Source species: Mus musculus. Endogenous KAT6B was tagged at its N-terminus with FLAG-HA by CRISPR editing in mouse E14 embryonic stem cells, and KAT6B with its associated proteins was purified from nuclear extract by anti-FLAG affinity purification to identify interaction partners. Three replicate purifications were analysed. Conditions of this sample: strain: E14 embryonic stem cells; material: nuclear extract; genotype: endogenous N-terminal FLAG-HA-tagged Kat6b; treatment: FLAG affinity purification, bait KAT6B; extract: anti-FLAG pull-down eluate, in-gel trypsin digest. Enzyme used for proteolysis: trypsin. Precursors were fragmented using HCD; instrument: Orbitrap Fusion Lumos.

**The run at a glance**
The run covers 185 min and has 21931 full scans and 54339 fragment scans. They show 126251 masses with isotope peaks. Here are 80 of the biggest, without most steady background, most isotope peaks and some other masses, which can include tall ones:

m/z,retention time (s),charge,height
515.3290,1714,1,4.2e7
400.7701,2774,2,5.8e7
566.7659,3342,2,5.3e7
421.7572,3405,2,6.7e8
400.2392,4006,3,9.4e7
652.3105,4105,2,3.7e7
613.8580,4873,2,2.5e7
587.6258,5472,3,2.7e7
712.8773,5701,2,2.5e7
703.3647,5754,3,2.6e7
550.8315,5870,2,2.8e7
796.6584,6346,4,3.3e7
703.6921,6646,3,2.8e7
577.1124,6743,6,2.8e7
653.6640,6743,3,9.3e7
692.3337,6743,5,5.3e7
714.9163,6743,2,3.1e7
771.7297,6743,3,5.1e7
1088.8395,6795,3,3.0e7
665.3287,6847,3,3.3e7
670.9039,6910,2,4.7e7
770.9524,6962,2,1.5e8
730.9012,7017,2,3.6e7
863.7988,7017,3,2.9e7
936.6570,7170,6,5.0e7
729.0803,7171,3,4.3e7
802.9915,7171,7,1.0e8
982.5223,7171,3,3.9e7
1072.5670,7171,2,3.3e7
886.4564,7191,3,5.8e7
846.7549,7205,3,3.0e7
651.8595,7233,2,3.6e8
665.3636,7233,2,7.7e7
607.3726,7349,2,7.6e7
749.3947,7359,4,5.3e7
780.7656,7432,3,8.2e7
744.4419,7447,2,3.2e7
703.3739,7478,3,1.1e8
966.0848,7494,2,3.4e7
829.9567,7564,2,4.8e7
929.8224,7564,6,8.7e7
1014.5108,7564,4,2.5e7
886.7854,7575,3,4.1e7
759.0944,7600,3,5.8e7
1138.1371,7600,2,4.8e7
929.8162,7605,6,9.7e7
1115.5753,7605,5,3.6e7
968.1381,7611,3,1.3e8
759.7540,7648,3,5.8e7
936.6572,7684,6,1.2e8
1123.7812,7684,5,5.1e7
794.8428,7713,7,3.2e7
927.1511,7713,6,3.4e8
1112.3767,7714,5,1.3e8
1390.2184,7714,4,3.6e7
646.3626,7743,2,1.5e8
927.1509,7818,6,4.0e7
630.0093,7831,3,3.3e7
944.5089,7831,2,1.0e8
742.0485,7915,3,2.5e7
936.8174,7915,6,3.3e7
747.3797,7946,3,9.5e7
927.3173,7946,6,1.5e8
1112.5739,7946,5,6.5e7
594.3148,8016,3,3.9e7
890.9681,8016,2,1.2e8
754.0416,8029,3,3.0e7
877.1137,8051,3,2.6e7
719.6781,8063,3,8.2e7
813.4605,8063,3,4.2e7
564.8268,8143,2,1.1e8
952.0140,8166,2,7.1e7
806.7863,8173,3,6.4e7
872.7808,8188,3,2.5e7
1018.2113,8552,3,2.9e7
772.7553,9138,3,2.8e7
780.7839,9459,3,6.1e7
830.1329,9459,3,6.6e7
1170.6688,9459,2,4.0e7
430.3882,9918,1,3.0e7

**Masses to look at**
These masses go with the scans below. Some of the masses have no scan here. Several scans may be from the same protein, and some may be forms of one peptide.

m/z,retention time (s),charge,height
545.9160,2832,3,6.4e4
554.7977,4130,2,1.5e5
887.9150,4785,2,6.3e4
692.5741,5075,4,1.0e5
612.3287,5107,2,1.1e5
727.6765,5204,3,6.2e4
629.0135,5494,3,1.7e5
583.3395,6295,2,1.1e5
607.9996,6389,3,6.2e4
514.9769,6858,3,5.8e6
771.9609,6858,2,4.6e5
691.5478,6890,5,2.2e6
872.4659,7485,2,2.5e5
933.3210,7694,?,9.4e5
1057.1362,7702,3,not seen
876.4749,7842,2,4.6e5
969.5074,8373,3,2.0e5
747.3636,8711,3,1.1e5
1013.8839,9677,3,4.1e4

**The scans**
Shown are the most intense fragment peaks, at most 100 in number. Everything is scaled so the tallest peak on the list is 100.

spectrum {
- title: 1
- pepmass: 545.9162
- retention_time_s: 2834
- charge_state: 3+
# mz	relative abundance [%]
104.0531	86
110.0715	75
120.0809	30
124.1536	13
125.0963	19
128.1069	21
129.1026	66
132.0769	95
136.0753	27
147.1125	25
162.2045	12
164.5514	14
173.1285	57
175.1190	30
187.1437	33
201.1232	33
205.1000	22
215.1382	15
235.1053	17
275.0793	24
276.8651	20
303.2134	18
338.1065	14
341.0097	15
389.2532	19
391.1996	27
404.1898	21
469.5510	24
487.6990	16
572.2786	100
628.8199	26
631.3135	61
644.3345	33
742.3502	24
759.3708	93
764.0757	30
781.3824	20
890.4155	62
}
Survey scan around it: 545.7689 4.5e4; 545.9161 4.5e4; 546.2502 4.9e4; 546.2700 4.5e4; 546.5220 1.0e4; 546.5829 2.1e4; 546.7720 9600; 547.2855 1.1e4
Top candidate: unidentified

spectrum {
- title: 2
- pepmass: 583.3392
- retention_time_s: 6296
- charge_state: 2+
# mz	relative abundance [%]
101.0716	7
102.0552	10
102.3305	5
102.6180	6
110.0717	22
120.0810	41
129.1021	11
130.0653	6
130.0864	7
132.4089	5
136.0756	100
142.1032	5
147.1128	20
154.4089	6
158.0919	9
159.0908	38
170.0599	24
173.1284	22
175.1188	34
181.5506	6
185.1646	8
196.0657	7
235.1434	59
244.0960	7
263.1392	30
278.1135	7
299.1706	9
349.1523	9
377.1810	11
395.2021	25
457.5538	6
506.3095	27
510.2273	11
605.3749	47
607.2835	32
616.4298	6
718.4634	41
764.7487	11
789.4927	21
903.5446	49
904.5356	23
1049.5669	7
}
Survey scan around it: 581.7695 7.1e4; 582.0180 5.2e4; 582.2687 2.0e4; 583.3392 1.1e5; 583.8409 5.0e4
Top candidate: VYNALVAFIR (prob. 0.99)
From: Threonine--tRNA ligase, mitochondrial (Tars2, Q3UQ84)
Assignments: imm F at 120.0810, imm Y at 136.0756, y1-NH3 at 158.0919, y1 at 175.1188, a2 at 235.1434, b2 at 263.1392, int(YN) at 278.1135, int(NAL) at 299.1706, int(YNA) at 349.1523, b3 at 377.1810, y4 at 506.3095, y5 at 605.3749, y6 at 718.4634, y7 at 789.4927, y8 at 903.5446, y9-NH3 at 1049.5669

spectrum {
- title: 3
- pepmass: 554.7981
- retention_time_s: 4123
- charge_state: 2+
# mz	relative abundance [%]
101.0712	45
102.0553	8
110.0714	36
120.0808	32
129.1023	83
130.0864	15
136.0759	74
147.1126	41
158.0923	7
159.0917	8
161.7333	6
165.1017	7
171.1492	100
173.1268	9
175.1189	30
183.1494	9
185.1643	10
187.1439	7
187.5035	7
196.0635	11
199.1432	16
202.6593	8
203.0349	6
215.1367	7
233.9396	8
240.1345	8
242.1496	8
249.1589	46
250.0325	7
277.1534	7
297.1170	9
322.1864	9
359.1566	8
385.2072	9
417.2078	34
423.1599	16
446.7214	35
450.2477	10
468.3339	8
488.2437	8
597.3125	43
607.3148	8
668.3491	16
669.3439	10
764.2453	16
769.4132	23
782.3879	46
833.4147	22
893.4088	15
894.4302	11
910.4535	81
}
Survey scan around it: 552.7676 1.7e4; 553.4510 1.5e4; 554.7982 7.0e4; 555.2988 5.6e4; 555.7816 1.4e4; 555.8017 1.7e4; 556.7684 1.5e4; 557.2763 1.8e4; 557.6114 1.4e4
Top candidate: VVQNAFQFR (prob. 0.99)
From: Dimethyladenosine transferase 1, mitochondrial (Tfb1m, Q8JZM0)
Assignments: imm Q at 101.0712, imm F at 120.0808, y1-NH3 at 158.0923, a2 at 171.1492, y1 at 175.1189, b2 at 199.1432, y2 at 322.1864, y3 at 450.2477, y4 at 597.3125, y5 at 668.3491, y6 at 782.3879, y7 at 910.4535

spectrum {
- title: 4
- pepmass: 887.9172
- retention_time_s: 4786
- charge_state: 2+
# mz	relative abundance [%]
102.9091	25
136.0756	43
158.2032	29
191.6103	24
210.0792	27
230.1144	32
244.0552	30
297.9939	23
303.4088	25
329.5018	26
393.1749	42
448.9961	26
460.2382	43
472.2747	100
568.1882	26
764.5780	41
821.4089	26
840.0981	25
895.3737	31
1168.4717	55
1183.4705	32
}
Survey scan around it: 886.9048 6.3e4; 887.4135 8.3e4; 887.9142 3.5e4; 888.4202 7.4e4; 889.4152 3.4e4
Top candidate: QTYLVC[+57.0215]LC[+57.0215]TSSPSEK at M+2 (prob. 0.65)
From: Zinc finger protein 292 (Zfp292, Q9Z2U2), if the peptide is right
Assignments: imm Y at 136.0756, b2 at 230.1144, b3 at 393.1749, y4 at 460.2382, y8 at 895.3737

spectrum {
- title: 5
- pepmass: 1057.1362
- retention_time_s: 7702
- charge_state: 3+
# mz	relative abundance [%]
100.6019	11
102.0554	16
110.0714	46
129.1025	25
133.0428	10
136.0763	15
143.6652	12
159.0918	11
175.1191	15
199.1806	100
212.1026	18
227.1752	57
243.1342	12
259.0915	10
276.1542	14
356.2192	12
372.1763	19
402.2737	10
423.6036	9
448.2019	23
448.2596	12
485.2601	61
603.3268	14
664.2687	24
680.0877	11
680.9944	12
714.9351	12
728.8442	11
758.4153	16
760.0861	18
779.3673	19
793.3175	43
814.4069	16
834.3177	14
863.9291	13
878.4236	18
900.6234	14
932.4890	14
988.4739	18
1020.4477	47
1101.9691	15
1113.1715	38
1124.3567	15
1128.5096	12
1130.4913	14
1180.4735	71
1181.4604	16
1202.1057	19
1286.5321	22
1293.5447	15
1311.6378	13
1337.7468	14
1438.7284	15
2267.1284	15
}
Top candidate: LIEEISEVDC[+57.0215]KDALEMIC[+57.0215]NLESEGDEK at M+1 (prob. 0.85)
From: Zinc finger protein 292 (Zfp292, Q9Z2U2)
Assignments: imm E at 102.0554, y1-H2O at 129.1025, imm C(cam) at 133.0428, a2 at 199.1806, b2 at 227.1752, int(IE) at 243.1342, int(EE) at 259.0915, y2 at 276.1542, b3 at 356.2192, int(IEE) at 372.1763, y4 at 448.2019, b4 at 485.2601, y6 at 664.2687, y7 at 793.3175, b7 at 814.4069, b15-H2O++ at 863.9291, y9 at 1020.4477, y10 at 1180.4735, y11 at 1293.5447

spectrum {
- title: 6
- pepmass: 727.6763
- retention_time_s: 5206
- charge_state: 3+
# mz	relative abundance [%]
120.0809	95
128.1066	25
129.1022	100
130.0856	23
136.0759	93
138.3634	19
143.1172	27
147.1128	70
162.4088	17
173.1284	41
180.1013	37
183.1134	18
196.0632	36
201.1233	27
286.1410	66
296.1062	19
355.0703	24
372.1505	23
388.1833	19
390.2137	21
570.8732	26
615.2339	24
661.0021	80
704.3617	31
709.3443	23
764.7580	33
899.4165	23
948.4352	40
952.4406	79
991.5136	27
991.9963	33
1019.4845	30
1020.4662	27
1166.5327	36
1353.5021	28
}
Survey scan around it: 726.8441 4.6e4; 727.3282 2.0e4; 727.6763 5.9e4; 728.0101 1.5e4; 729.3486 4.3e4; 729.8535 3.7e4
Top candidate: not identified

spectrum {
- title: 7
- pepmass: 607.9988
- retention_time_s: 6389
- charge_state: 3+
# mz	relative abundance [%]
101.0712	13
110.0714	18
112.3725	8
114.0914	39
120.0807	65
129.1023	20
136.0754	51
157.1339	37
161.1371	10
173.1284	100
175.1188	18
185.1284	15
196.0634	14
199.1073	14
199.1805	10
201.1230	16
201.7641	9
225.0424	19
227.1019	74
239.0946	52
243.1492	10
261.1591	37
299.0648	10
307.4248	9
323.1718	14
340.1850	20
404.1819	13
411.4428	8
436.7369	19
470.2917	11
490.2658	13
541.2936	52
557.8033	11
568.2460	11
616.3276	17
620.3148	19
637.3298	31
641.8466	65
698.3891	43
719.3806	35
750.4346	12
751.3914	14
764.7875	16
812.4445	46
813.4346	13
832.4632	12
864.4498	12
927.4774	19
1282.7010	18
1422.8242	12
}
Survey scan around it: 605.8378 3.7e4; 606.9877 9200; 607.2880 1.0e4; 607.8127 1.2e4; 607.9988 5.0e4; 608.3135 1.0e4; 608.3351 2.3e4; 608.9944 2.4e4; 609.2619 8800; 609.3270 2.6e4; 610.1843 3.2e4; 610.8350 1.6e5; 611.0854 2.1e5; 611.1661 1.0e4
Top candidate: SLPEIPAHLNIFSEVR (prob. 0.99)
From: Mediator of RNA polymerase II transcription subunit 14 (Med14, A2ABV5)
Assignments: imm H at 110.0714, imm F at 120.0807, a2 at 173.1284, y1 at 175.1188, b2 at 201.1230, int(LPE) at 340.1850, y4 at 490.2658, y14+++ at 541.2936, y9++ at 557.8033, y5 at 637.3298, y11++ at 641.8466, y12++ at 698.3891, y7 at 864.4498

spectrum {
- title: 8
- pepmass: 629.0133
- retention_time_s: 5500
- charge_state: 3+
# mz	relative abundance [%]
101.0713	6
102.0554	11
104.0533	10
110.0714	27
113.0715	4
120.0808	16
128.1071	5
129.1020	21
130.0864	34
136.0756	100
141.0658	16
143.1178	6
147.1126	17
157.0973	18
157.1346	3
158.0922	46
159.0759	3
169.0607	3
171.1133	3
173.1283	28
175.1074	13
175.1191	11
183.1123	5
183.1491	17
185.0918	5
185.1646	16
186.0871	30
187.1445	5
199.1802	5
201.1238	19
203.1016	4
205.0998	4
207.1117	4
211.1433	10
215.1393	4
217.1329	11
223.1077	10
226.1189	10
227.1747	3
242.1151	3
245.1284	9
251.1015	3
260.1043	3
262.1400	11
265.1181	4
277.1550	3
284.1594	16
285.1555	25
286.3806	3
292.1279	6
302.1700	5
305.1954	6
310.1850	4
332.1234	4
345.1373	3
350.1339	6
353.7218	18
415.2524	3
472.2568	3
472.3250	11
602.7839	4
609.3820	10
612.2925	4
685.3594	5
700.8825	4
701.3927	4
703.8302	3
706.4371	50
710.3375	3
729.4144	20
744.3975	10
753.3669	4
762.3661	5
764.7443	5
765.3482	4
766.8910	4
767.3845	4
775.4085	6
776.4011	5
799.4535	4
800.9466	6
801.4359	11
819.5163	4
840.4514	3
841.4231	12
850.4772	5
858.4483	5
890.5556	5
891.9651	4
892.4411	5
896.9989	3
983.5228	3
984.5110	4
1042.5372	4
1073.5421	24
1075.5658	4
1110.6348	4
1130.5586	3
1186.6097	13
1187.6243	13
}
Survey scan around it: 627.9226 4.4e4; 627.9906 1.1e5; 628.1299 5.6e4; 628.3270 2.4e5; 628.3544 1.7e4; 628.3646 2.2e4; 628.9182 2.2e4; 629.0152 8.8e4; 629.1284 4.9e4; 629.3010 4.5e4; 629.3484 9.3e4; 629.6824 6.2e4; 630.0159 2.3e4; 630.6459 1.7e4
Top candidate: NAVLSTILSQEPLDKEK (prob. 0.99)
From: Zinc finger protein 292 (Zfp292, Q9Z2U2)
Assignments: imm Q at 101.0713, imm E at 102.0554, y1-H2O at 129.1020, y1-NH3 at 130.0864, y1 at 147.1126, a2 at 158.0922, b2-NH3 at 169.0607, b2 at 186.0871, int(LST-H2O) at 284.1594, b3 at 285.1555, int(LST) at 302.1700, int(SQE) at 345.1373, int(LSTI) at 415.2524, y12++ at 700.8825, y6 at 729.4144, y13++ at 744.3975, y14++ at 800.9466, y7-H2O at 840.4514, y7-NH3 at 841.4231, y15++ at 850.4772, y7 at 858.4483, y9 at 1073.5421

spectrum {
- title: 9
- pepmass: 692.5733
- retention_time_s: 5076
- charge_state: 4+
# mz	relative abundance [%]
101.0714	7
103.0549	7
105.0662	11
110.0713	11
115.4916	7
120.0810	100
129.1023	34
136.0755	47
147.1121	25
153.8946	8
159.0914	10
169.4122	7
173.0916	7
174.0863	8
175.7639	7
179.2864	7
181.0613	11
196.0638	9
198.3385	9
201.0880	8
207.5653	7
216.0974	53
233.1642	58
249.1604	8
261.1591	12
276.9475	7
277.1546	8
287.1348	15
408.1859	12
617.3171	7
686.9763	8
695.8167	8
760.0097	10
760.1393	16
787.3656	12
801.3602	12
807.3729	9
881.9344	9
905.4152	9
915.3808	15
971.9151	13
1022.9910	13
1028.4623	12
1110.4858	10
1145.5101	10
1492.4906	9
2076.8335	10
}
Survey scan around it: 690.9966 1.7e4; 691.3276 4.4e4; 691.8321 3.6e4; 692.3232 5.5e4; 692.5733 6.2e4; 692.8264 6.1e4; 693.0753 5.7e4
Top candidate: IFSQAYLLYDHEAQHYNTYTC[+57.0215]K at M+2 (prob. 0.90)
From: Zinc finger protein 292 (Zfp292, Q9Z2U2)
Assignments: imm Q at 101.0714, imm H at 110.0713, imm F at 120.0810, y1-H2O at 129.1023, imm Y at 136.0755, y1 at 147.1121, int(EA-CO) at 173.0916, int(EA) at 201.0880, int(SQ) at 216.0974, a2 at 233.1642, int(YL-CO) at 249.1604, b2 at 261.1591, int(YL) at 277.1546, int(SQA) at 287.1348, y3 at 408.1859, y14++ at 915.3808, y15++ at 971.9151, y16++ at 1028.4623, y18++ at 1145.5101

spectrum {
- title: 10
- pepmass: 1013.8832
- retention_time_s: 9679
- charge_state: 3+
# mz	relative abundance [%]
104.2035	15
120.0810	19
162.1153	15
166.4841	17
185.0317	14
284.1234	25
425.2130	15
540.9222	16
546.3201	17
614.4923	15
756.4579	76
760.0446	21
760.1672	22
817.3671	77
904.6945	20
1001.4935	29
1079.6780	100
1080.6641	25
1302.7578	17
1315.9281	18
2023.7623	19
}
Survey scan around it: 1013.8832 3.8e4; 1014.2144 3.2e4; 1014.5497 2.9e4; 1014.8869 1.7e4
Top candidate: [+26.0157]-EQYEQILAFVQGTVAEGAPIIPISAQLK (prob. 0.40)
From: Eukaryotic translation initiation factor 2 subunit 3, X-linked (Eif2s3x, Q9Z0N1) (or a close relative), if the peptide is right
Assignments: imm F at 120.0810, b2 at 284.1234, y5 at 546.3201, y7 at 756.4579, b6 at 817.3671, b8 at 1001.4935, y10 at 1079.6780

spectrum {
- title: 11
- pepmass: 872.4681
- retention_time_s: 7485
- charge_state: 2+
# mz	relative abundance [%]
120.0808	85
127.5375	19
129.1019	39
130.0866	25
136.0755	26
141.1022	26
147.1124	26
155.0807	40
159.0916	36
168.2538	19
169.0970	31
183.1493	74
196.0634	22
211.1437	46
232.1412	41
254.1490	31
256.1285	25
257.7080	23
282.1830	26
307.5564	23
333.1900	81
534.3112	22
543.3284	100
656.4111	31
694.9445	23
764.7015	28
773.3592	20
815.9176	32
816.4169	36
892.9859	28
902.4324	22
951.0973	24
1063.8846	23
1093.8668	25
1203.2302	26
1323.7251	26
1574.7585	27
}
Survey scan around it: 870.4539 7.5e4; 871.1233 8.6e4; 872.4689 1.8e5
Top candidate: LPASFQESLDLPLWK (prob. 0.99)
From: Protein mono-ADP-ribosyltransferase PARP14 (Parp14, Q2EMV9)
Assignments: imm F at 120.0808, y1-H2O at 129.1019, y1-NH3 at 130.0866, int(PA-CO) at 141.1022, y1 at 147.1124, imm W at 159.0916, int(PA) at 169.0970, a2 at 183.1493, b2 at 211.1437, int(PAS) at 256.1285, b3 at 282.1830, y2 at 333.1900, y4 at 543.3284, y5 at 656.4111, y14++ at 815.9176, y14++ M+1 at 816.4169

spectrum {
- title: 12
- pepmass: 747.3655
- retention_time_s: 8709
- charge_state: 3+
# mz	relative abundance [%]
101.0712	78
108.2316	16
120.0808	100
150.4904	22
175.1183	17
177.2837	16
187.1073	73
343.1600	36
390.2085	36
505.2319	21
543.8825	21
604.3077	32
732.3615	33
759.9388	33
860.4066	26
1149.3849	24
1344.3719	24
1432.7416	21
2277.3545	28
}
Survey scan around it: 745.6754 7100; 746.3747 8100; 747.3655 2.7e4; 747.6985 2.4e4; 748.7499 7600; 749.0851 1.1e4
Top candidate: DVQVSSEVFEFLQQVDSQR (prob. 0.90)
From: Protein mono-ADP-ribosyltransferase PARP14 (Parp14, Q2EMV9)
Assignments: imm Q at 101.0712, imm F at 120.0808, y1 at 175.1183, a2 at 187.1073, b3 at 343.1600, y3 at 390.2085, y4 at 505.2319, y5 at 604.3077, y6 at 732.3615

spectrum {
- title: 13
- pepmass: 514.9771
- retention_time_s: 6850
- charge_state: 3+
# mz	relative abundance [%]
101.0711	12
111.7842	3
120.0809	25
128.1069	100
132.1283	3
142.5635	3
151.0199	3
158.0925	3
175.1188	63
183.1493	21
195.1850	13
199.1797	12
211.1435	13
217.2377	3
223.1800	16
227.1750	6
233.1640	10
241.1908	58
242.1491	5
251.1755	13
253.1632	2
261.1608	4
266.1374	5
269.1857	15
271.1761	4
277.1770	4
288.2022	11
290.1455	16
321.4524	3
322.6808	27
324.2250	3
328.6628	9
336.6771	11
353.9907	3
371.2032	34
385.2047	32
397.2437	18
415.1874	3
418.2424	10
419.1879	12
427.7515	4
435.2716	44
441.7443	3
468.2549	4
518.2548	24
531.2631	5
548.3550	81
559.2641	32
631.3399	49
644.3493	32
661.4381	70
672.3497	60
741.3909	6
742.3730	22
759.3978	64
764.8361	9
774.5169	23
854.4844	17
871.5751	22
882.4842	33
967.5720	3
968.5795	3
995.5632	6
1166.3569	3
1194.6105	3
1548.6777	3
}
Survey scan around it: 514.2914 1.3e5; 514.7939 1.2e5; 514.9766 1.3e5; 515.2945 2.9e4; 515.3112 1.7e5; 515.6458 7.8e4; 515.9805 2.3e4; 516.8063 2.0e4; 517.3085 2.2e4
Top candidate: LREC[+57.0215]LPLIIFLR (prob. 0.99)
From: Small ribosomal subunit protein eS4 (Rps4x, P62702)
Assignments: imm F at 120.0809, y1-NH3 at 158.0925, y1 at 175.1188, int(LP-CO) at 183.1493, int(LI-CO) at 199.1797, int(LP) at 211.1435, int(LI) at 227.1750, int(IF-CO) at 233.1640, b2-NH3 at 253.1632, int(IF) at 261.1608, y2-NH3 at 271.1761, y2 at 288.2022, int(LPL) at 324.2250, b5++ at 336.6771, b6++ at 385.2047, y3-NH3 at 418.2424, y3 at 435.2716, b7++ at 441.7443, y4 at 548.3550, b4 at 559.2641, a5 at 644.3493, y5 at 661.4381, b5 at 672.3497, y6 at 774.5169, a7 at 854.4844, y7 at 871.5751, b7 at 882.4842, a8 at 967.5720, a8 M+1 at 968.5795, b8 at 995.5632

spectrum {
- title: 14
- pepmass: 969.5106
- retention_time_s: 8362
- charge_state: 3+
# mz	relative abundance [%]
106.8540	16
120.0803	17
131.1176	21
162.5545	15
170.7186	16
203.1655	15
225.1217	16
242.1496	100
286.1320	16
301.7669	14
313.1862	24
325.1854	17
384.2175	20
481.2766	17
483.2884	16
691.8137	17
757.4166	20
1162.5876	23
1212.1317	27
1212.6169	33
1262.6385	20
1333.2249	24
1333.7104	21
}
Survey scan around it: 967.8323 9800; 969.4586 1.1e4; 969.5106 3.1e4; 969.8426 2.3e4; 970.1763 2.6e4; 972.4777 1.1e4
Top candidate: LQAAVVQTFIDC[+57.0215]ASDIGRVPDFILEK at M+1 (prob. 0.60)
From: Rho GTPase-activating protein 11A (Arhgap11a, Q80Y19), if the peptide is right
Assignments: imm F at 120.0803, b2-NH3 at 225.1217, b2 at 242.1496, b3 at 313.1862, b4 at 384.2175, b5 at 483.2884, y20++ at 1162.5876, y21++ at 1212.1317

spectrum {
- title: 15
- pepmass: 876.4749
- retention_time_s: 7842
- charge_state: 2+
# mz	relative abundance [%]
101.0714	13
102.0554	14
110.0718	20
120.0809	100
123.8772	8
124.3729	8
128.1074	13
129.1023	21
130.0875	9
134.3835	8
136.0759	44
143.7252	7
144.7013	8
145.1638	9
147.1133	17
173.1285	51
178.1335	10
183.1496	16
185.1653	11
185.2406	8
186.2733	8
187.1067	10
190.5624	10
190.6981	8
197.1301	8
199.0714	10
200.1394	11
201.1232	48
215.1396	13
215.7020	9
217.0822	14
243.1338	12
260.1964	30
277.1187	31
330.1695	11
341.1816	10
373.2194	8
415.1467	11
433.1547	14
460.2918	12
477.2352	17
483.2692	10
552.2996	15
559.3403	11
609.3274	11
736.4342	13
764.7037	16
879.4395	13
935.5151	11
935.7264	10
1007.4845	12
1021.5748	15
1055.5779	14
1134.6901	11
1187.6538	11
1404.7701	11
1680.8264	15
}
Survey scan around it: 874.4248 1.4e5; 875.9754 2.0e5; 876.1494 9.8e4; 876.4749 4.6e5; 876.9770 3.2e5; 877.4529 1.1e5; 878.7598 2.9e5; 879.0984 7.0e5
Top candidate: SLFEAQNILAIYELK (prob. 0.75)
From: Protein mono-ADP-ribosyltransferase PARP14 (Parp14, Q2EMV9), if the peptide is right
Assignments: imm Q at 101.0714, imm E at 102.0554, imm F at 120.0809, y1-H2O at 129.1023, y1-NH3 at 130.0875, imm Y at 136.0759, y1 at 147.1133, a2 at 173.1285, b2 at 201.1232, int(EL-CO) at 215.1396, int(EL) at 243.1338, y2 at 260.1964, int(FE) at 277.1187, b4 at 477.2352, y4 at 552.2996, y6 at 736.4342, y10-NH3 at 1187.6538, y12 at 1404.7701

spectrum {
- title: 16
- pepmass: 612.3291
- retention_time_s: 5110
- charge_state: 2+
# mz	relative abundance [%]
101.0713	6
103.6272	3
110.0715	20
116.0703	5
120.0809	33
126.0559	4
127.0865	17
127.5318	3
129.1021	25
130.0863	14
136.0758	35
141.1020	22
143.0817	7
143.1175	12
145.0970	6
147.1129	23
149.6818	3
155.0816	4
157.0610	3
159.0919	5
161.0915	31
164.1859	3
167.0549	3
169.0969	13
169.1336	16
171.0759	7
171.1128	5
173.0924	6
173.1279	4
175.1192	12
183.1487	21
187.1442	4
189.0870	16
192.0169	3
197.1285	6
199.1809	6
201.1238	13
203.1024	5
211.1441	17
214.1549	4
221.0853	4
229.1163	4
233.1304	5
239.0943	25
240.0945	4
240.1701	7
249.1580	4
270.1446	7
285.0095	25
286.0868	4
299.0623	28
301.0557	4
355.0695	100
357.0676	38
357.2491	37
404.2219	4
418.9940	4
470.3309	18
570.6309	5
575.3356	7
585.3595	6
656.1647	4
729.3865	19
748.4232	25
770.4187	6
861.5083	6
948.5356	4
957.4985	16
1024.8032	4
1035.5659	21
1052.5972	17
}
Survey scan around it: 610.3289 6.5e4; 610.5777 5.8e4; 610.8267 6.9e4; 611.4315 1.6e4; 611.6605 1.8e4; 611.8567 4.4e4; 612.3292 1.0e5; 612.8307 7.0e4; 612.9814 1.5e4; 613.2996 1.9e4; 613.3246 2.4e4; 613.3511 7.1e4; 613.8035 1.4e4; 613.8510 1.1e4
Top candidate: TSSSLYDLPLK (prob. 0.99)
From: Zinc finger protein 292 (Zfp292, Q9Z2U2)
Assignments: y1-H2O at 129.1021, y1-NH3 at 130.0863, imm Y at 136.0758, y1 at 147.1129, a2 at 161.0915, b2-H2O at 171.0759, b2 at 189.0870, y3 at 357.2491, y4 at 470.3309, y5 at 585.3595, y6 at 748.4232, y7 at 861.5083, y8 at 948.5356, y9 at 1035.5659

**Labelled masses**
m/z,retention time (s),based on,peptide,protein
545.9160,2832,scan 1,not assigned,-
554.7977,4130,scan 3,VVQNAFQFR,Tfb1m
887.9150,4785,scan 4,QTYLVC[+57.0215]LC[+57.0215]TSSPSEK at M+2 (uncertain),"Zfp292, if the peptide is right"
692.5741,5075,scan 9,IFSQAYLLYDHEAQHYNTYTC[+57.0215]K at M+2,Zfp292
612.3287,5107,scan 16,TSSSLYDLPLK,Zfp292
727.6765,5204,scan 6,not assigned,-
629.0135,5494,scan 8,NAVLSTILSQEPLDKEK,Zfp292
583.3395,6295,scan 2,VYNALVAFIR,Tars2
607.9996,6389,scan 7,SLPEIPAHLNIFSEVR,Med14
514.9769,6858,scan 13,LREC[+57.0215]LPLIIFLR,Rps4x
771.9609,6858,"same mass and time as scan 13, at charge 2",LREC[+57.0215]LPLIIFLR,Rps4x
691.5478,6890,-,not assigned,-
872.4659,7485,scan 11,LPASFQESLDLPLWK,Parp14
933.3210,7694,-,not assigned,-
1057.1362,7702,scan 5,LIEEISEVDC[+57.0215]KDALEMIC[+57.0215]NLESEGDEK at M+1,Zfp292
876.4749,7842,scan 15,SLFEAQNILAIYELK (uncertain),"Parp14, if the peptide is right"
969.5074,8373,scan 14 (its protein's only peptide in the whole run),LQAAVVQTFIDC[+57.0215]ASDIGRVPDFILEK at M+1 (uncertain),"Arhgap11a, if the peptide is right (rests on one peptide)"
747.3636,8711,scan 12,DVQVSSEVFEFLQQVDSQR,Parp14
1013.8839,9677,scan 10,[+26.0157]-EQYEQILAFVQGTVAEGAPIIPISAQLK (only a guess),"Eif2s3x (or a close relative), if the peptide is right"

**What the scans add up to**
- Scans 5, 8, 9 and 16: 4 peptides of Zinc finger protein 292 (Zfp292, Q9Z2U2). These scans cover residues 161-177, 242-268, 789-810 and 1043-1053 of its 2698 residues. Scan 4 may belong here too.
- Scans 11 and 12: 2 peptides of Protein mono-ADP-ribosyltransferase PARP14 (Parp14, Q2EMV9). These scans cover residues 317-331 and 533-551 of its 1817 residues. Scan 15 may belong here too.